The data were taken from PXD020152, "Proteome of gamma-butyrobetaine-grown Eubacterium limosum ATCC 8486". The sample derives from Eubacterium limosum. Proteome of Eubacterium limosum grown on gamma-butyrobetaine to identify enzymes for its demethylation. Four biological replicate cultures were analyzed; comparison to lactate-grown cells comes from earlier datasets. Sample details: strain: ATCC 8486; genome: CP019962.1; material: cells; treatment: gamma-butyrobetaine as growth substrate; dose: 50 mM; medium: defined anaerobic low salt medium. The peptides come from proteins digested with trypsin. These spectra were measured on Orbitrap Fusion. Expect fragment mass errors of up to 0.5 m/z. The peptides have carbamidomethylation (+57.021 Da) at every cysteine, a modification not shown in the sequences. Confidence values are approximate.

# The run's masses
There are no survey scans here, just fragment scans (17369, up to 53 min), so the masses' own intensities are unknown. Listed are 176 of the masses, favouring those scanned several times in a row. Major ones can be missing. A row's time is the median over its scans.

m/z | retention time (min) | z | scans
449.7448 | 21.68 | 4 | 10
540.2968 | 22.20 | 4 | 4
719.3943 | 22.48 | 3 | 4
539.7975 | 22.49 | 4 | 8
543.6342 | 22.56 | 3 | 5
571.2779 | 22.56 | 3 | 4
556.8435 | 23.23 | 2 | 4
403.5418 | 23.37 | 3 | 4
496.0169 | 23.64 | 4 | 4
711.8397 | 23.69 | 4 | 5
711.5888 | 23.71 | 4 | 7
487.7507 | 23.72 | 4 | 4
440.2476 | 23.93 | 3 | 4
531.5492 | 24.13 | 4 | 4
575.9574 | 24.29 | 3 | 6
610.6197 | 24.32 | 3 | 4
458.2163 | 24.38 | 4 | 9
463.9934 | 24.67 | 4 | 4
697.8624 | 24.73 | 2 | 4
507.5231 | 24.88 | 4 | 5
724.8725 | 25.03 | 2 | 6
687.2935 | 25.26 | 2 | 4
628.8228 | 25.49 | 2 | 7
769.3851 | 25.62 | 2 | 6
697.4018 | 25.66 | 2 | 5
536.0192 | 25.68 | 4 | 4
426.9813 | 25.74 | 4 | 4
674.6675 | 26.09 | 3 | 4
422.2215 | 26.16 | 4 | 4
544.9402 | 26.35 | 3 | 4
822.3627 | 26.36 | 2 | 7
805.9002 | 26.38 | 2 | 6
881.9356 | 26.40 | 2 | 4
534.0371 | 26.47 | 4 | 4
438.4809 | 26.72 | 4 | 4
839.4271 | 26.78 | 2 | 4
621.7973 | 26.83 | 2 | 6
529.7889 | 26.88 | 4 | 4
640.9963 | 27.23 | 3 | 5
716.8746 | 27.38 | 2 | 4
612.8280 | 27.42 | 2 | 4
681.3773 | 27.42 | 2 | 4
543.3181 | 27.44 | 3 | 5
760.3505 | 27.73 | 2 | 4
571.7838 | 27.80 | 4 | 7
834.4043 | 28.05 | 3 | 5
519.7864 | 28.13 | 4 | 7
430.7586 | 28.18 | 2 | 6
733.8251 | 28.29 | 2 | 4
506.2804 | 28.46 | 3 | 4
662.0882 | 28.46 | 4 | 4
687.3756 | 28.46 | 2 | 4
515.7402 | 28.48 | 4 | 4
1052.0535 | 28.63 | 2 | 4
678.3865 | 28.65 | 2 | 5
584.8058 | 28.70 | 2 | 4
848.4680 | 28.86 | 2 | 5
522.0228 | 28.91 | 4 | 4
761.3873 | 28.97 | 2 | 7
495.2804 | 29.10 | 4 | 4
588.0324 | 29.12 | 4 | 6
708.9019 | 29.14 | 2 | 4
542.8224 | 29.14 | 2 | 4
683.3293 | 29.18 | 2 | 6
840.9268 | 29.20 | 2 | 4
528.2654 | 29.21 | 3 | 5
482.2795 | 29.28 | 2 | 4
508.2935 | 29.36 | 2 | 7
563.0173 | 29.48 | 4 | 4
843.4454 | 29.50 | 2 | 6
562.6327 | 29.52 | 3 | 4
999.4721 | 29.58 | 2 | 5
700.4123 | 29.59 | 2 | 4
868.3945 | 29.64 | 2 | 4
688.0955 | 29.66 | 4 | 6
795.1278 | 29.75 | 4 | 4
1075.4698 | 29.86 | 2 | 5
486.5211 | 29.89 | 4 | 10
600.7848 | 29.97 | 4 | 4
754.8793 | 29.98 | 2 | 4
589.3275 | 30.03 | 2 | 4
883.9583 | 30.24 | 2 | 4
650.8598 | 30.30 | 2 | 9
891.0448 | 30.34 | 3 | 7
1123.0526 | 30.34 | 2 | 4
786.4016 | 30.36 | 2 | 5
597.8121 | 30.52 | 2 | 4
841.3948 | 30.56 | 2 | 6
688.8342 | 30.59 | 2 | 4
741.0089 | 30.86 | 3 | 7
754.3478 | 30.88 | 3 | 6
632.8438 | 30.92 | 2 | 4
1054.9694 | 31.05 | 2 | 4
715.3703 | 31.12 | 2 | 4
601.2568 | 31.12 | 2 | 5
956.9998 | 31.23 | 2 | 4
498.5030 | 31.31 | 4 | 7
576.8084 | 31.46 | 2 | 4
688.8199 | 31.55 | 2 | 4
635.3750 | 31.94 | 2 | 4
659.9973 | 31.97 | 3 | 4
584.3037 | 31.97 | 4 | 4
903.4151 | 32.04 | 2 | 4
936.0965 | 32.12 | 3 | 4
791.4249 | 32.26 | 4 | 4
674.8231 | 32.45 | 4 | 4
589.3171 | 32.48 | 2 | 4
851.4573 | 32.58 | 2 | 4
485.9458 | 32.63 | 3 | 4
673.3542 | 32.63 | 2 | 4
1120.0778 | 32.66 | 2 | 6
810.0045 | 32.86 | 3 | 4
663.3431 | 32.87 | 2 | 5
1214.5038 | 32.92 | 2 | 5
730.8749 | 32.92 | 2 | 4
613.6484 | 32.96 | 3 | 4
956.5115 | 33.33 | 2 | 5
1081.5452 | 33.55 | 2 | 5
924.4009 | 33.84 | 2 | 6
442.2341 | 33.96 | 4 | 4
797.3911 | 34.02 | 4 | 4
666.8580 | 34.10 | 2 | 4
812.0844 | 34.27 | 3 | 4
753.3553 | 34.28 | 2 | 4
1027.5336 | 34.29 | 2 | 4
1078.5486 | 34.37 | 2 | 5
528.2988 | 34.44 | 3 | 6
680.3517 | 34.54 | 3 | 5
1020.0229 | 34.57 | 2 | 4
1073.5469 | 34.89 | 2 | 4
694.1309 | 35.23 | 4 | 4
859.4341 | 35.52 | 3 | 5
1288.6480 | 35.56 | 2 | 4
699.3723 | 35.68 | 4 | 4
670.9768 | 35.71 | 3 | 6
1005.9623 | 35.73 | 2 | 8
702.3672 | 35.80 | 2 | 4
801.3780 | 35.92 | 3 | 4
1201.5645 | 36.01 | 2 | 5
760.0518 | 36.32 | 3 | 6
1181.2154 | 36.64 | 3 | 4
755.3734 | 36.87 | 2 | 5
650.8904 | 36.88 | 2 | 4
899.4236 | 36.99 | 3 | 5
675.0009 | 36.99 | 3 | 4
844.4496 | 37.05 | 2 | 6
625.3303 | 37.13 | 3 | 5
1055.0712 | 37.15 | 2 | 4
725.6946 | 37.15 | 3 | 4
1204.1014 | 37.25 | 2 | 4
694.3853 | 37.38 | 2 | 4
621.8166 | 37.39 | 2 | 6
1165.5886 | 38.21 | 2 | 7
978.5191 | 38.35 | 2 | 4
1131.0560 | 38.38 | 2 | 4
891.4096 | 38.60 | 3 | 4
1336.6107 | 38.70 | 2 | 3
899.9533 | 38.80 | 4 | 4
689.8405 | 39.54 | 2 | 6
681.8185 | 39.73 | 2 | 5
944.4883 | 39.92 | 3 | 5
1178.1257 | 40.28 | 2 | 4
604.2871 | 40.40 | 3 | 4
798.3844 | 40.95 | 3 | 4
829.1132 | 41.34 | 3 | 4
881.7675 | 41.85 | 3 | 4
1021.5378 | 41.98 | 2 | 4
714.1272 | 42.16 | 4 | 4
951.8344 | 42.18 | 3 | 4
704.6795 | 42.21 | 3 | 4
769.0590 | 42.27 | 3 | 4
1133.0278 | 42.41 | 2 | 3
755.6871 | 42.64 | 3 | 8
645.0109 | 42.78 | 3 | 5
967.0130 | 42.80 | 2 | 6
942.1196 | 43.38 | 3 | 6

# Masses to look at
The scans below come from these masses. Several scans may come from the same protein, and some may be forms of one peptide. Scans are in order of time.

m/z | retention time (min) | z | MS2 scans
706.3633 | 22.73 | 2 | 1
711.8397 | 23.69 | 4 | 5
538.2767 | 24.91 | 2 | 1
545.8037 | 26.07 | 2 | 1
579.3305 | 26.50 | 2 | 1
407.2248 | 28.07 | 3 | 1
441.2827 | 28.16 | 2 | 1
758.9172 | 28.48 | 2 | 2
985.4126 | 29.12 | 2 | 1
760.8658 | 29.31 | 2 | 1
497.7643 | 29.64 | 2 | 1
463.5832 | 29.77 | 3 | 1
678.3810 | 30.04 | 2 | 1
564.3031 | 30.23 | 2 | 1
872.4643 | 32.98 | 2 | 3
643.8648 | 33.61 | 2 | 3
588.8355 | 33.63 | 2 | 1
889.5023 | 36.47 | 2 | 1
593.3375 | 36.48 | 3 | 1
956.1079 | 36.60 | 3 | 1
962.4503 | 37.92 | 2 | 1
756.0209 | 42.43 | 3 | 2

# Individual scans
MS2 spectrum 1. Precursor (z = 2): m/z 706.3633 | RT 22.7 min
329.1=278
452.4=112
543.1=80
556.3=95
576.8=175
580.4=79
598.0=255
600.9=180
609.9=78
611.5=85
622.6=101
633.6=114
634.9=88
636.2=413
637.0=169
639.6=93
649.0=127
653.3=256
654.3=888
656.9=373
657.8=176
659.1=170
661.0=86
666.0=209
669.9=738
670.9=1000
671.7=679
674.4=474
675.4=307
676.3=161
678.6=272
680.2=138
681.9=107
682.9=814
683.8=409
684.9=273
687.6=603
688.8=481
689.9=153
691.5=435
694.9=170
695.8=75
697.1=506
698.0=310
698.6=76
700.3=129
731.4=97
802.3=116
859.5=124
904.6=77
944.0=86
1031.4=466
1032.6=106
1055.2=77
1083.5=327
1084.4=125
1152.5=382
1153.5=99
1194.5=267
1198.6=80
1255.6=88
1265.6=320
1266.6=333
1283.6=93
Fragment ions:
1083.5: y10
1198.6: y11
1255.6: y12
329.1: b3
543.1: b5
731.4: b7
802.3: b8
452.4: b9(2+)
1031.4: b10
1194.5: b11
1265.6: b12
697.1: precursor-H2O(2+)
1032.6: b10 iso1
1084.4: y10 iso1
Best match: RGDITSTATQYAK
P(correct): 0.99
Source protein: Orotidine 5'-phosphate decarboxylase (pyrF, A0AAC9QSU6)

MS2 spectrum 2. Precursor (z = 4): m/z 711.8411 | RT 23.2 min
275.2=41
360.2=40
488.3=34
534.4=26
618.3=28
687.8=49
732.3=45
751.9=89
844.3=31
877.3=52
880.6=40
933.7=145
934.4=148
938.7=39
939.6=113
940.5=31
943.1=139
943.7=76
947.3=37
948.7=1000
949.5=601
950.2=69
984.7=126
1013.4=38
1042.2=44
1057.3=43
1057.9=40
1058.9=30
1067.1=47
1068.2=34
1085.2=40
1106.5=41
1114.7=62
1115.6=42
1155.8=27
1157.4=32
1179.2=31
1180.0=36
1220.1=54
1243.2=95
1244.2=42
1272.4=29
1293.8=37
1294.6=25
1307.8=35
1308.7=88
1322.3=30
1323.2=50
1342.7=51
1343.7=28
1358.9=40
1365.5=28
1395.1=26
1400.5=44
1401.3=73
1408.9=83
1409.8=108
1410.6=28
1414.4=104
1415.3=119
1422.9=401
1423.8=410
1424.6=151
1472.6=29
Fragment ions: -
Best match: unknown

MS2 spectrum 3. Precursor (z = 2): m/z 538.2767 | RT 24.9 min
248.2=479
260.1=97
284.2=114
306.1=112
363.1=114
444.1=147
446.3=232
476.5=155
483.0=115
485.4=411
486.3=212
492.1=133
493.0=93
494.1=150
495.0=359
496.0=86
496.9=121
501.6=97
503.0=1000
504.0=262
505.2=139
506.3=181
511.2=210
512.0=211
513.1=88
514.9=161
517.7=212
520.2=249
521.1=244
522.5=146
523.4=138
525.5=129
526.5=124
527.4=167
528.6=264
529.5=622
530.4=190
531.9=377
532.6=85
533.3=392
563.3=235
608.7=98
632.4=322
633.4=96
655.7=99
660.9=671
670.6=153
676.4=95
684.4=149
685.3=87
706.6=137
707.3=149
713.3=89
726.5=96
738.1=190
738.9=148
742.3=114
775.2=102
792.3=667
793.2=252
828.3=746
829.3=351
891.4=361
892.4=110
Fragment ions:
248.2: y2
363.1: y3
533.3: y5
632.4: y6
792.3: y7
891.4: y8
446.3: y8(2+)
495.0: y9(2+)
284.2: b3
444.1: b4
713.3: b7
828.3: b8
529.5: precursor-H2O(2+)
633.4: y6 iso1
793.2: y7 iso1
829.3: b8 iso1
892.4: y8 iso1
Best match: SPVCVGLDTK
P(correct): 0.99
Source protein: Orotidine 5'-phosphate decarboxylase (pyrF, A0AAC9QSU6)

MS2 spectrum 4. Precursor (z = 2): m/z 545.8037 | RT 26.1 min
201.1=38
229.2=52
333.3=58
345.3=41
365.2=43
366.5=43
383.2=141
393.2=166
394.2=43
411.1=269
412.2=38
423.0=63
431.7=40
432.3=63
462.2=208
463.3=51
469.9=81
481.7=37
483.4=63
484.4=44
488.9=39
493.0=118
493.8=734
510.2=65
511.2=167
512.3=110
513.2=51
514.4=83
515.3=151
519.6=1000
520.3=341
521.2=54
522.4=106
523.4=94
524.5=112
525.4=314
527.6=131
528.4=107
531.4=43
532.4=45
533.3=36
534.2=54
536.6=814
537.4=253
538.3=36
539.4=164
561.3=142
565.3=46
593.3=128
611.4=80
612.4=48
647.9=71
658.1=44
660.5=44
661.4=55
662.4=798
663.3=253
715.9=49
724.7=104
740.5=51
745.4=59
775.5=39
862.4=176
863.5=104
Fragment ions:
333.3: y3
462.2: y4
561.3: y5
662.4: y6
775.5: y7
862.4: y8
411.1: b4-H2O
611.4: b6-H2O
740.5: b7-H2O
201.1: a2
536.6: precursor-H2O(2+)
412.2: b4-H2O iso1
463.3: y4 iso1
663.3: y6 iso1
863.5: y8 iso1
Best match: EVSITVESVK
P(correct): 0.99
Source protein: choloylglycine hydrolase (B2M23_16225, A0AAC9QWC4)

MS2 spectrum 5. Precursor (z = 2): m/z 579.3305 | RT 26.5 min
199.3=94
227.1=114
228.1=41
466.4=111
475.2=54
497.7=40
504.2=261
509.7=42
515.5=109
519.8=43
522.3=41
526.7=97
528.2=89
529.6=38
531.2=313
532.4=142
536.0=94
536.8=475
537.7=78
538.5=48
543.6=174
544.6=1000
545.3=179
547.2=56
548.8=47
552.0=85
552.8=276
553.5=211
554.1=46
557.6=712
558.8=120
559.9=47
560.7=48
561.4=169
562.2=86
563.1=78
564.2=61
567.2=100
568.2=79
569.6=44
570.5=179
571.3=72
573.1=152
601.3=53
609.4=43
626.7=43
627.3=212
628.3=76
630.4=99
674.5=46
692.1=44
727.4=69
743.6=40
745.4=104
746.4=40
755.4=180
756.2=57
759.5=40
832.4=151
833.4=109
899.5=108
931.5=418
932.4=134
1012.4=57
Fragment ions:
531.2: y5
630.4: y6
745.4: y7
832.4: y8
931.5: y9
466.4: y9(2+)
227.1: b2
528.2: b5
627.3: b6
727.4: y7-H2O
609.4: b6-H2O
199.3: a2
570.5: precursor-H2O(2+)
532.4: y5 iso1
628.3: b6 iso1
746.4: y7 iso1
932.4: y9 iso1
Best match: LIVSDVPGTTR
P(correct): 0.99
Source protein: GTPase Der (der, A0AAC9W401)

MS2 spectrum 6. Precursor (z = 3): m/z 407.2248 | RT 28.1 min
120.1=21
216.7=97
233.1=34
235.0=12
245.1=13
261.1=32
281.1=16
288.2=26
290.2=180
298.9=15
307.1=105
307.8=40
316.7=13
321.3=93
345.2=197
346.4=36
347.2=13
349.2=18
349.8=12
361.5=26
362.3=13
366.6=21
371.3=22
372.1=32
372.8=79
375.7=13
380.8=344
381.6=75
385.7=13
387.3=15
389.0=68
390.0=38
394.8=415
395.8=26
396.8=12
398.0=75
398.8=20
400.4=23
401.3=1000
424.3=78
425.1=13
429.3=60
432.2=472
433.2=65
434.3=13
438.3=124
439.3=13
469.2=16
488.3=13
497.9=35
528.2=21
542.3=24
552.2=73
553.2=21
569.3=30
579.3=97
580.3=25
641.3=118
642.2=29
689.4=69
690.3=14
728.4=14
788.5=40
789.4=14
Fragment ions:
288.2: y2
345.2: y3
432.2: y4
216.7: y4(2+)
579.3: y5
290.2: y5(2+)
528.2: b5
641.3: b6
321.3: b6(2+)
788.5: b7
394.8: b7(2+)
438.3: b8(2+)
401.3: precursor-H2O(3+)
120.1: imm. F
433.2: y4 iso1
580.3: y5 iso1
642.2: b6 iso1
789.4: b7 iso1
Best match: VGHAYLFSGIR
P(correct): 0.99
Source protein: DNA-directed DNA polymerase (B2M23_11710, A0AAC9QUS2)

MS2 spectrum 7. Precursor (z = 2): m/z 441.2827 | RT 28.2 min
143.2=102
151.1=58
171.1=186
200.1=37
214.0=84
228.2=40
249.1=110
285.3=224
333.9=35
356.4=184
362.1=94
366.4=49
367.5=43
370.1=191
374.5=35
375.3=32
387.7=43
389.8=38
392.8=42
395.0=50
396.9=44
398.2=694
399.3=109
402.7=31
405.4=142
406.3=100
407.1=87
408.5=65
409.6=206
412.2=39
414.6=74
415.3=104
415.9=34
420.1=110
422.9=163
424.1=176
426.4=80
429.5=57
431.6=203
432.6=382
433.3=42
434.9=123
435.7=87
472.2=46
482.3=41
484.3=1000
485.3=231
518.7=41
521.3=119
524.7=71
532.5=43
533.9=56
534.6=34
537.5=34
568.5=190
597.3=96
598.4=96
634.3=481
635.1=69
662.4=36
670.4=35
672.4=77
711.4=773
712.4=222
Fragment ions:
484.3: y4
597.3: y5
711.4: y6
356.4: y6(2+)
171.1: b2
285.3: b3
398.2: b4
432.6: precursor-H2O(2+)
399.3: b4 iso1
485.3: y4 iso1
712.4: y6 iso1
Best match: AVNIPVIR
P(correct): 0.99
Source protein: Indole-3-glycerol phosphate synthase (trpC, A0AAC9W412)

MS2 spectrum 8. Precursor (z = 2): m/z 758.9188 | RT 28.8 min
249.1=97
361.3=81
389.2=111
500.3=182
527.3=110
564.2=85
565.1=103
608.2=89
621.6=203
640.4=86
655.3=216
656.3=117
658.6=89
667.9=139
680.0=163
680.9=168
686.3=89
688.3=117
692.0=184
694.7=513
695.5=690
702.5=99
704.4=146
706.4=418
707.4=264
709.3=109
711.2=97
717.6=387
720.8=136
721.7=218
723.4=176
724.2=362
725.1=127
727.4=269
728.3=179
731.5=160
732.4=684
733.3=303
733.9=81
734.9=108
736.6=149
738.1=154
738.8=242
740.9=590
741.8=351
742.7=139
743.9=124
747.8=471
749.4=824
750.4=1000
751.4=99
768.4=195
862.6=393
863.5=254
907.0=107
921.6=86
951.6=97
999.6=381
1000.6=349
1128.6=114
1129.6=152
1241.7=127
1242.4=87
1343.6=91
Fragment ions:
564.2: y4
749.4: y6
862.6: y7
999.6: y8
1128.6: y9
565.1: y9(2+)
1241.7: y10
621.6: y10(2+)
694.7: y11(2+)
389.2: b3
655.3: b5
768.4: b6
361.3: a3
500.3: b4-H2O or y8(2+)
656.3: b5 iso1
863.5: y7 iso1
Best match: KFIEHIGQEFLR
P(correct): 0.99
Source protein: Uncharacterized protein (B2M23_09855, A0AAC9QUB2)

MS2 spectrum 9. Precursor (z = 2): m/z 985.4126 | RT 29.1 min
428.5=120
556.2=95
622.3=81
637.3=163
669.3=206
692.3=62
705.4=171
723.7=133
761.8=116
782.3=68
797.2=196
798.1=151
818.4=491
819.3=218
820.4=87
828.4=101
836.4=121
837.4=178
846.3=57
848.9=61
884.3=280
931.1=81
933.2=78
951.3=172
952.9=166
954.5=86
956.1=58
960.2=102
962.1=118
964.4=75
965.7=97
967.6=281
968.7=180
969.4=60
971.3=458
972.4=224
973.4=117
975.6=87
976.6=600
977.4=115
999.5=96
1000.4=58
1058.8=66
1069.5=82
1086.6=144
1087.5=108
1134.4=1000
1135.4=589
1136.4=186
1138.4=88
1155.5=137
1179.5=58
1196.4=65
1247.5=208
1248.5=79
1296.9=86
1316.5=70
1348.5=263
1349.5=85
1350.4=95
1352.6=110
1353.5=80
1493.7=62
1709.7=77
Fragment ions:
637.3: y5
797.2: y6
884.3: y7
971.3: y8
1134.4: y9
1247.5: y10
1348.5: y11
622.3: b5
836.4: b7
999.5: b8
1086.6: b9
1493.7: b12
705.4: b6-H2O
818.4: b7-H2O
1155.5: b10-H2O
1316.5: b11-NH3
976.6: precursor-H2O(2+)
819.3: b7-H2O iso1
972.4: y8 iso1
1000.4: b8 iso1
1087.5: b9 iso1
1135.4: y9 iso1
1248.5: y10 iso1
1349.5: y11 iso1
Best match: DTYEITIYSSCCNTDK
P(correct): 0.99
Source protein: choloylglycine hydrolase (B2M23_16225, A0AAC9QWC4)

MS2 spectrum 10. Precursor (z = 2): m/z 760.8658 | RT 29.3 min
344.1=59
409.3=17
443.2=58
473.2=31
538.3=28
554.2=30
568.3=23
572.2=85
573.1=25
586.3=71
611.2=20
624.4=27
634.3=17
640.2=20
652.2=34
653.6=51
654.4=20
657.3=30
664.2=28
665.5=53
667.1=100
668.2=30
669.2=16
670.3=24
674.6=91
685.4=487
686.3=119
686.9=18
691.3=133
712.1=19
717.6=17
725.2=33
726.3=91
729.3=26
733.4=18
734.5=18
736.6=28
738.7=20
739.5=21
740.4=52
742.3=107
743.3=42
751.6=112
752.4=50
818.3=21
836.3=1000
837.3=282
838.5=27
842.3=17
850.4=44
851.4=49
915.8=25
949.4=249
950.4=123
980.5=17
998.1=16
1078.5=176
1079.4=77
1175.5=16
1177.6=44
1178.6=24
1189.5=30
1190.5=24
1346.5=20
Fragment ions:
836.3: y8
949.4: y9
1078.5: y10
1177.6: y11
344.1: b3
443.2: b4
572.2: b5
685.4: b6
818.3: y8-H2O
554.2: b5-H2O
657.3: a6
751.6: precursor-H2O(2+)
573.1: b5 iso1
686.3: b6 iso1
837.3: y8 iso1
950.4: y9 iso1
1079.4: y10 iso1
1178.6: y11 iso1
Best match: VDEVELPDGGTSFR
P(correct): 0.99
Source protein: NUDIX domain-containing protein (B2M23_19225, A0AAC9QXJ8)

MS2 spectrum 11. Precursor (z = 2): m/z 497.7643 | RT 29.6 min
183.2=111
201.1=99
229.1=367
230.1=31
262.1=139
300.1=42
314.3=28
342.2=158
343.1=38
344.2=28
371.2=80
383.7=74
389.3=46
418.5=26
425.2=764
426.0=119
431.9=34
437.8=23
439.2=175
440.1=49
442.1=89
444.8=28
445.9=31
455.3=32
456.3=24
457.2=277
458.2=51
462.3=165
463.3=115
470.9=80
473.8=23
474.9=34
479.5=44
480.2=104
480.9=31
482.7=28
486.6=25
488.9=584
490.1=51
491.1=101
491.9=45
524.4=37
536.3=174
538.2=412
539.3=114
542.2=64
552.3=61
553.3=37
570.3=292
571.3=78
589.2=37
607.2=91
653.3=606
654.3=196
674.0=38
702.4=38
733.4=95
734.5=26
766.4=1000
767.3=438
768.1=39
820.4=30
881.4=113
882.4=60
Fragment ions:
262.1: y2
425.2: y3
538.2: y4
653.3: y5
766.4: y6
383.7: y6(2+)
881.4: y7
229.1: b2
342.2: b3
457.2: b4
570.3: b5
733.4: b6
820.4: b7
439.2: b4-H2O
552.3: b5-H2O
201.1: a2
314.3: a3
542.2: a5
488.9: precursor-H2O(2+)
426.0: y3 iso1
440.1: b4-H2O iso1
458.2: b4 iso1
539.3: y4 iso1
571.3: b5 iso1
654.3: y5 iso1
734.5: b6 iso1
767.3: y6 iso1
882.4: y7 iso1
Best match: LDLDIYSR
P(correct): 0.99
Source protein: choloylglycine hydrolase (B2M23_16225, A0AAC9QWC4)

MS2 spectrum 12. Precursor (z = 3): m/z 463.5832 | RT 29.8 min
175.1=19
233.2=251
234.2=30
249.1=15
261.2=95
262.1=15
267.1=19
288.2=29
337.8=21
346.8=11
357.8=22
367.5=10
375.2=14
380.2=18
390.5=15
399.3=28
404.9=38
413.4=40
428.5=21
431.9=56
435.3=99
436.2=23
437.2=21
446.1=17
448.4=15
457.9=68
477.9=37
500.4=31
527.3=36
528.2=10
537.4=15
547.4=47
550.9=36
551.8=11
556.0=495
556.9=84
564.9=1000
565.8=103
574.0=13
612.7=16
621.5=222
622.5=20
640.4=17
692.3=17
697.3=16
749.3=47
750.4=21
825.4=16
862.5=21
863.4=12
Compared with scan 8, the neutral mass is about 128.10 Da lighter. Shared peaks include scan 8's y6, y7, y9(2+) and y10(2+). Shifted by that mass: that scan's b3 to 261.2 (b2 here), b5 to 527.3 (b4 here).
Fragment ions:
288.2: y2
435.3: y3
749.3: y6
862.5: y7
431.9: y7(2+)
500.4: y8(2+)
564.9: y9(2+)
621.5: y10(2+)
261.2: b2
527.3: b4
697.3: b6
825.4: b7
413.4: b7(2+)
477.9: b8(2+)
337.8: y5-H2O(2+)
556.0: y9-H2O(2+)
233.2: a2
436.2: y3 iso1
528.2: b4 iso1
750.4: y6 iso1
863.4: y7 iso1
Best match: FIEHIGQEFLR
P(correct): 0.99
Source protein: Uncharacterized protein (B2M23_09855, A0AAC9QUB2)

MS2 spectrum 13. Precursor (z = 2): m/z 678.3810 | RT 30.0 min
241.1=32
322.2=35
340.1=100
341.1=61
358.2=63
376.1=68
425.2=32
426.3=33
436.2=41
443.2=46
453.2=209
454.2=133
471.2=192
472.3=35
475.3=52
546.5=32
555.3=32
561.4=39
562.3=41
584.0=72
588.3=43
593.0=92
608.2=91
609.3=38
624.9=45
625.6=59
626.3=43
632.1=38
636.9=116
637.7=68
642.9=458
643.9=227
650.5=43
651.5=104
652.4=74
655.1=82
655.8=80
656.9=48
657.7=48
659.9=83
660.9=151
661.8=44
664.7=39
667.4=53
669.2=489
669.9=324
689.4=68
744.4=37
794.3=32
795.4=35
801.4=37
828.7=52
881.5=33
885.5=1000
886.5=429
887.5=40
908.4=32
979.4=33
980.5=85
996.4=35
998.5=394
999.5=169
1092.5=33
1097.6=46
Fragment ions:
376.1: y3
475.3: y4
588.3: y5
689.4: y6
885.5: y8
998.5: y9
1097.6: y10
593.0: y11(2+)
471.2: b5
667.4: b7
881.5: b9
980.5: b10
241.1: b3-H2O
340.1: b4-H2O
453.2: b5-H2O
669.2: precursor-H2O(2+)
472.3: b5 iso1
886.5: y8 iso1
999.5: y9 iso1
Best match: GNSVLPVTLVNDK
P(correct): 0.99
Source protein: Arsenical resistance operon transcriptional repressor ArsD (B2M23_07415, A0AAC9QTF0)

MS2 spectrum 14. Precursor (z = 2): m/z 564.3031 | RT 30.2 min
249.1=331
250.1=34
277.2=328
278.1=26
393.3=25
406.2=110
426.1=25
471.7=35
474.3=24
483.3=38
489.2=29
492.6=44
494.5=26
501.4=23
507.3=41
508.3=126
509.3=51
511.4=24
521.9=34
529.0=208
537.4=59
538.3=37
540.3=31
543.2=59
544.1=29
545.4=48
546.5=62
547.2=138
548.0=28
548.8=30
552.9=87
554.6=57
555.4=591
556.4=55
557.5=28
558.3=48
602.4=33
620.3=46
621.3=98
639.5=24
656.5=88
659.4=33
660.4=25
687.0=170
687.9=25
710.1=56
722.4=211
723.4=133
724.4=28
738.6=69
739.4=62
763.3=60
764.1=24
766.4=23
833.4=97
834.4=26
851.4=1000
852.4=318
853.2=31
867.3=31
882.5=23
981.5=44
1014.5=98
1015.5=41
Fragment ions:
393.3: y3
508.3: y4
621.3: y5
722.4: y6
851.4: y7
1014.5: y8
277.2: b2
406.2: b3
507.3: b4
620.3: b5
882.5: b7
981.5: b8
833.4: y7-H2O
489.2: b4-H2O
602.4: b5-H2O
249.1: a2
555.4: precursor-H2O(2+)
509.3: y4 iso1
852.4: y7 iso1
1015.5: y8 iso1
Best match: IYETIDFVK
P(correct): 0.99
Source protein: GTPase Der (der, A0AAC9W401)

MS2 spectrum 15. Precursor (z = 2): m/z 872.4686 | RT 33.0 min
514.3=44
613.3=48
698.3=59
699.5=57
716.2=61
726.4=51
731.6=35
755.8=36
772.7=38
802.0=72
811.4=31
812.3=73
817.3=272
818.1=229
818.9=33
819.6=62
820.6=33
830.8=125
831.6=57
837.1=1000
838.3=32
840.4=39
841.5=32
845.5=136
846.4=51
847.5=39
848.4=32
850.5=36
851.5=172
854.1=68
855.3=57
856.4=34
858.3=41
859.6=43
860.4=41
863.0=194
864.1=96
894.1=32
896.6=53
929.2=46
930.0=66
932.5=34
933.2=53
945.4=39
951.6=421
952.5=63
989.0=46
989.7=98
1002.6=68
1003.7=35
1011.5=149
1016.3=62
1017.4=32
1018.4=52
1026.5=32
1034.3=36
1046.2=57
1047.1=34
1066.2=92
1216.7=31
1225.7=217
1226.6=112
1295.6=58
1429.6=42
Fragment ions:
514.3: y5
613.3: y6
726.4: y7
896.6: y9
1011.5: y10
1295.6: y13
1018.4: b10
1429.6: b14
716.2: b7-NH3
Best match: GYEVGNIDAVIVAQAPK
P(correct): 0.90
Source protein: 2-C-methyl-D-erythritol 2,4-cyclodiphosphate synthase (ispF, A0AAC9QT73)

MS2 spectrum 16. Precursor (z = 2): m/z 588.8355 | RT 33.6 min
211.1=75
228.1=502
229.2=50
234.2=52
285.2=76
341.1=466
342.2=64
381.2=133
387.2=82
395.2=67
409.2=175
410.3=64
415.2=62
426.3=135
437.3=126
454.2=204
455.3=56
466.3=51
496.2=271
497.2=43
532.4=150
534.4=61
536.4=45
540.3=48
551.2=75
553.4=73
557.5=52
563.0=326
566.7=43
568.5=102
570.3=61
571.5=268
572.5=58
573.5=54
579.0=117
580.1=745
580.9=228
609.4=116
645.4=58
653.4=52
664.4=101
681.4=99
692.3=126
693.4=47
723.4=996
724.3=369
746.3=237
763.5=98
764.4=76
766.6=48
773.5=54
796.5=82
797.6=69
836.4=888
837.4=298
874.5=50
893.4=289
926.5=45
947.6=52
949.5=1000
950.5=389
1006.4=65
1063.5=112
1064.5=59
Fragment ions:
234.2: y2
381.2: y3
496.2: y4
609.4: y5
723.4: y6
836.4: y7
949.5: y8
1063.5: y9
532.4: y9(2+)
228.1: b2
341.1: b3
454.2: b4
681.4: b6
796.5: b7
211.1: b2-NH3
437.3: b4-NH3
664.4: b6-NH3
926.5: b8-NH3
426.3: a4
540.3: a5
580.1: precursor-H2O(2+)
455.3: b4 iso1
497.2: y4 iso1
724.3: y6 iso1
837.4: y7 iso1
950.5: y8 iso1
1064.5: y9 iso1
Best match: INLINIDFSK
P(correct): 0.99
Source protein: choloylglycine hydrolase (B2M23_16225, A0AAC9QWC4)

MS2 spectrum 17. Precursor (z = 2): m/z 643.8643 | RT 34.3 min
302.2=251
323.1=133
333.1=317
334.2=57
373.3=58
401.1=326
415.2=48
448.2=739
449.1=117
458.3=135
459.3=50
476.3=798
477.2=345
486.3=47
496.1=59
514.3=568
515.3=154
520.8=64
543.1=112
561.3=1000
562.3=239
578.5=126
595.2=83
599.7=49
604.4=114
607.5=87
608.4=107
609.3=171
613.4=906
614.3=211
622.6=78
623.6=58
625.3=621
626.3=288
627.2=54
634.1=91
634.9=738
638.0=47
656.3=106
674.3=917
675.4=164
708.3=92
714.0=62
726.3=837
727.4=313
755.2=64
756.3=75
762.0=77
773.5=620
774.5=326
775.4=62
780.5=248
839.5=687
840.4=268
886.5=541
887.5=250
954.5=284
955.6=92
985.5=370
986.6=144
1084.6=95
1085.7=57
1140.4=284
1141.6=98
Fragment ions:
333.1: y3
448.2: y4
561.3: y5
674.3: y6
773.5: y7
886.5: y8
985.5: y9
1084.6: y10
543.1: y10(2+)
302.2: b3
401.1: b4
514.3: b5
613.4: b6
726.3: b7
839.5: b8
954.5: b9
756.3: y7-NH3
496.1: b5-H2O
595.2: b6-H2O
708.3: b7-H2O
373.3: a4
486.3: a5
634.9: precursor-H2O(2+)
449.1: y4 iso1
515.3: b5 iso1
562.3: y5 iso1
614.3: b6 iso1
675.4: y6 iso1
727.4: b7 iso1
774.5: y7 iso1
840.4: b8 iso1
887.5: y8 iso1
955.6: b9 iso1
986.6: y9 iso1
1085.7: y10 iso1
Best match: SDVVLVLIDGEK
P(correct): 0.99
Source protein: GTPase Der (der, A0AAC9W401)

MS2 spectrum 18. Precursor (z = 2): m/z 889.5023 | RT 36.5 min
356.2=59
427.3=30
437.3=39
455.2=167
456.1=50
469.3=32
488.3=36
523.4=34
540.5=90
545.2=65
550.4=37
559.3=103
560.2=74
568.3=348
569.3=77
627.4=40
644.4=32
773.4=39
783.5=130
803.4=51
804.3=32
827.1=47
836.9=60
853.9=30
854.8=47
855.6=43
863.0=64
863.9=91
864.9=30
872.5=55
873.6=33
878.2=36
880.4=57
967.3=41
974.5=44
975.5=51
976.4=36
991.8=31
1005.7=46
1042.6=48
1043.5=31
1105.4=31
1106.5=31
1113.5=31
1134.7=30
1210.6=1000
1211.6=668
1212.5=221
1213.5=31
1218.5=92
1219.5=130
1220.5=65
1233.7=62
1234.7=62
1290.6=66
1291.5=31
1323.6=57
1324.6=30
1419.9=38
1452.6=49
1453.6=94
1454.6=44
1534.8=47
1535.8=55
Fragment ions:
488.3: y4
545.2: y5
644.4: y6
773.4: y7
872.5: y8
1113.5: y11
1210.6: y12
1323.6: y13
1452.6: y14
783.5: y15(2+)
455.2: b4
568.3: b5
1005.7: b10
1134.7: b11
1233.7: b12
1290.6: b13
1419.9: b14
1534.8: b15
437.3: b4-H2O
550.4: b5-H2O
427.3: a4
540.5: a5
880.4: precursor-H2O(2+)
456.1: b4 iso1
569.3: b5 iso1
873.6: y8 iso1
1211.6: y12 iso1
1291.5: b13 iso1
1324.6: y13 iso1
1535.8: b15 iso1
Best match: VILEIPAGLVEVGEDPK
P(correct): 0.99
Source protein: NUDIX domain-containing protein (B2M23_19225, A0AAC9QXJ8)

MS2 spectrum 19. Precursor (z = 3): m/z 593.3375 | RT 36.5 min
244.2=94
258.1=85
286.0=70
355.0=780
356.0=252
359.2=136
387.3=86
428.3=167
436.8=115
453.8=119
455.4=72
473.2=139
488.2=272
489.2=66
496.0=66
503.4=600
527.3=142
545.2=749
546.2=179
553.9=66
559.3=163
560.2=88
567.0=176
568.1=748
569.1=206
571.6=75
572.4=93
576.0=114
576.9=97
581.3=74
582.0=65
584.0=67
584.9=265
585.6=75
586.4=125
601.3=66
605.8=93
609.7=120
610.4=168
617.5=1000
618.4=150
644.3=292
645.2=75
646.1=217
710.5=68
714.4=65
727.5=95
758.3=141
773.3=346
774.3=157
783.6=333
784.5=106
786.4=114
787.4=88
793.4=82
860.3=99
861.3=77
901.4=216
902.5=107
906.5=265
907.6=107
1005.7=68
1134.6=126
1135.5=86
The same neutral mass as scan 18, in a different charge state and at about the same time. Recurring here: that scan's b4, b10, b11, y4, y5, y6, y7 and y15(2+).
Fragment ions:
244.2: y2
359.2: y3
488.2: y4
545.2: y5
644.3: y6
773.3: y7
387.3: y7(2+)
436.8: y8(2+)
605.8: y12(2+)
783.6: y15(2+)
455.4: b4
793.4: b8
906.5: b9
453.8: b9(2+)
1005.7: b10
503.4: b10(2+)
1134.6: b11
568.1: b11(2+)
617.5: b12(2+)
646.1: b13(2+)
710.5: b14(2+)
489.2: y4 iso1
546.2: y5 iso1
645.2: y6 iso1
774.3: y7 iso1
907.6: b9 iso1
1135.5: b11 iso1
Best match: VILEIPAGLVEVGEDPK
P(correct): 0.99
Source protein: NUDIX domain-containing protein (B2M23_19225, A0AAC9QXJ8)

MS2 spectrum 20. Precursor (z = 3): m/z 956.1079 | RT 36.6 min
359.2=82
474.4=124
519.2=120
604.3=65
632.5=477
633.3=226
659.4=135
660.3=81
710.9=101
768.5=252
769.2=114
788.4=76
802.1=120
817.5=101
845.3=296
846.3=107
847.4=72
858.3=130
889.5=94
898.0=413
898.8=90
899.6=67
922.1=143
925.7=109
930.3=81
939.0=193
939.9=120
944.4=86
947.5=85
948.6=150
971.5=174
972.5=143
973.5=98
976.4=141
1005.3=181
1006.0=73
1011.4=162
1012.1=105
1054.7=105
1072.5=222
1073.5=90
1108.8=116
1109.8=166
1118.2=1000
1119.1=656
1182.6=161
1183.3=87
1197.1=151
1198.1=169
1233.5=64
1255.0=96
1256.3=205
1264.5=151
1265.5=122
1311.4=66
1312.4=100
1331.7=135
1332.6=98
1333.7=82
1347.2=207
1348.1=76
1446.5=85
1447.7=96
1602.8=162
Fragment ions:
359.2: y3
474.4: y4
659.4: y6
788.4: y7
845.3: y8
976.4: y9
1264.5: y11
710.9: y13(2+)
768.5: y14(2+)
898.0: y16(2+)
948.6: y17(2+)
1005.3: y18(2+)
1118.2: y20(2+)
1182.6: y21(2+)
1256.3: y22(2+)
632.5: b5
858.3: b7
971.5: b8
1072.5: b9
1331.7: b11
1602.8: b14
802.1: b14(2+)
1011.4: b17(2+)
1197.1: b21(2+)
1255.0: b22(2+)
1311.4: b23(2+)
604.3: a5
633.3: b5 iso1
846.3: y8 iso1
1073.5: b9 iso1
1265.5: y11 iso1
1332.6: b11 iso1
Best match: IEIFEPELTCVDGVCQMGENADLAR
P(correct): 0.99
Source protein: Arsenical resistance operon transcriptional repressor ArsD (B2M23_07415, A0AAC9QTF0)

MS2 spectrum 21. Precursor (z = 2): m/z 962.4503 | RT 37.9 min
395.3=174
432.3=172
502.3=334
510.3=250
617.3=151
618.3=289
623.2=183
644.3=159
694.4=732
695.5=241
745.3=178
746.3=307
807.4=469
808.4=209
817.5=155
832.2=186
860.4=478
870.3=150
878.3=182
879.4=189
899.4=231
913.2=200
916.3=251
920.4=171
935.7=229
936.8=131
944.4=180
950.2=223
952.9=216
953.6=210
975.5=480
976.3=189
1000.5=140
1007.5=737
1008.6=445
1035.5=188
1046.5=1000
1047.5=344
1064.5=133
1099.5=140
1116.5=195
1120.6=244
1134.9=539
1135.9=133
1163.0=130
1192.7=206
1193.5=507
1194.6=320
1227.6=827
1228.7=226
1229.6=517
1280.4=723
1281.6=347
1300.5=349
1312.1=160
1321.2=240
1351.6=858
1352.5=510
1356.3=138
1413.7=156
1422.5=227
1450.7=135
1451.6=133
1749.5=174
Fragment ions:
502.3: y4
745.3: y6
860.4: y7
975.5: y8
1046.5: y9
1193.5: y10
1280.4: y11
1351.6: y12
1450.7: y13
644.3: b6
878.3: b8
1064.5: b10
1422.5: b13
953.6: precursor-H2O(2+)
976.3: y8 iso1
1047.5: y9 iso1
1194.6: y10 iso1
1281.6: y11 iso1
1352.5: y12 iso1
1451.6: y13 iso1
Best match: INDMVASFADDGWDIVR
P(correct): 0.99
Source protein: Arsenical resistance operon transcriptional repressor ArsD (B2M23_07415, A0AAC9QTF0)

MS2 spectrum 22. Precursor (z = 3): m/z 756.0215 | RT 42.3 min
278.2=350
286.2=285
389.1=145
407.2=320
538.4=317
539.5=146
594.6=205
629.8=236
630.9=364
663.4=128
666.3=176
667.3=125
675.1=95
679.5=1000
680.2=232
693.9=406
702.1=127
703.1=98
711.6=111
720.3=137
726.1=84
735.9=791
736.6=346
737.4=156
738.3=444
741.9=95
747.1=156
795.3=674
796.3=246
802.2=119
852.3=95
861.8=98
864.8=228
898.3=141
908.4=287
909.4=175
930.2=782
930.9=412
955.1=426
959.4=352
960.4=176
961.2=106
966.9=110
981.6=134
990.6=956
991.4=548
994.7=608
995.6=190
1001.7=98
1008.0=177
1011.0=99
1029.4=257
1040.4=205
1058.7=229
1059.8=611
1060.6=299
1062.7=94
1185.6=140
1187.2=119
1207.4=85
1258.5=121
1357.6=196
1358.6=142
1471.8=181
Fragment ions: -
Best match: not identified

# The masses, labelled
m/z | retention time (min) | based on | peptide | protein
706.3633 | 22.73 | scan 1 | RGDITSTATQYAK | pyrF
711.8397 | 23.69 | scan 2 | unassigned | -
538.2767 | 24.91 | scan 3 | SPVCVGLDTK | pyrF
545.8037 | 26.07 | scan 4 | EVSITVESVK | choloylglycine hydrolase (A0AAC9QWC4)
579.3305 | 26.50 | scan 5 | LIVSDVPGTTR | der
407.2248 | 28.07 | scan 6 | VGHAYLFSGIR | DNA-directed DNA polymerase (A0AAC9QUS2)
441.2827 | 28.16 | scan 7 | AVNIPVIR | trpC
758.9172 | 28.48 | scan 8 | KFIEHIGQEFLR | Uncharacterized protein (A0AAC9QUB2)
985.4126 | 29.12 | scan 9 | DTYEITIYSSCCNTDK | choloylglycine hydrolase (A0AAC9QWC4)
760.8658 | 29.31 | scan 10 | VDEVELPDGGTSFR | NUDIX domain-containing protein (A0AAC9QXJ8)
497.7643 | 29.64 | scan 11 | LDLDIYSR | choloylglycine hydrolase (A0AAC9QWC4)
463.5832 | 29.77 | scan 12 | FIEHIGQEFLR | Uncharacterized protein (A0AAC9QUB2)
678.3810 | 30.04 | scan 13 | GNSVLPVTLVNDK | Arsenical resistance operon transcriptional repressor ArsD (A0AAC9QTF0)
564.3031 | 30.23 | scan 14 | IYETIDFVK | der
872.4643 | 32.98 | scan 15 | GYEVGNIDAVIVAQAPK | ispF
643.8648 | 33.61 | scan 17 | SDVVLVLIDGEK | der
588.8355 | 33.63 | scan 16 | INLINIDFSK | choloylglycine hydrolase (A0AAC9QWC4)
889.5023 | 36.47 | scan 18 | VILEIPAGLVEVGEDPK | NUDIX domain-containing protein (A0AAC9QXJ8)
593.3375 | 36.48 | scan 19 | VILEIPAGLVEVGEDPK | NUDIX domain-containing protein (A0AAC9QXJ8)
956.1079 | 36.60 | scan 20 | IEIFEPELTCVDGVCQMGENADLAR | Arsenical resistance operon transcriptional repressor ArsD (A0AAC9QTF0)
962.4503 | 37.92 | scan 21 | INDMVASFADDGWDIVR | Arsenical resistance operon transcriptional repressor ArsD (A0AAC9QTF0)
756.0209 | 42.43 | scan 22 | unassigned | -

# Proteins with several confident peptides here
- Scans 1 and 3: 2 peptides of Orotidine 5'-phosphate decarboxylase (pyrF, A0AAC9QSU6). These scans cover residues 13-22 and 97-109 of its 288 residues.
- Scans 4, 9, 11 and 16: 4 peptides of choloylglycine hydrolase (B2M23_16225, A0AAC9QWC4). These scans cover residues 122-131, 146-155, 200-207 and 266-281 of its 325 residues.
- Scans 5, 14 and 17: 3 peptides of GTPase Der (der, A0AAC9W401). These scans cover residues 203-213, 260-271 and 341-349 of its 439 residues.
- Scans 8 and 12: 2 peptides of Uncharacterized protein (B2M23_09855, A0AAC9QUB2). These scans cover residues 13-24 of its 88 residues.
- Scans 10, 18 and 19: 2 peptides of NUDIX domain-containing protein (B2M23_19225, A0AAC9QXJ8). These scans cover residues 23-36 and 68-84 of its 175 residues.
- Scans 13, 20 and 21: 3 peptides of Arsenical resistance operon transcriptional repressor ArsD (B2M23_07415, A0AAC9QTF0). These scans cover residues 4-45 and 69-81 of its 103 residues.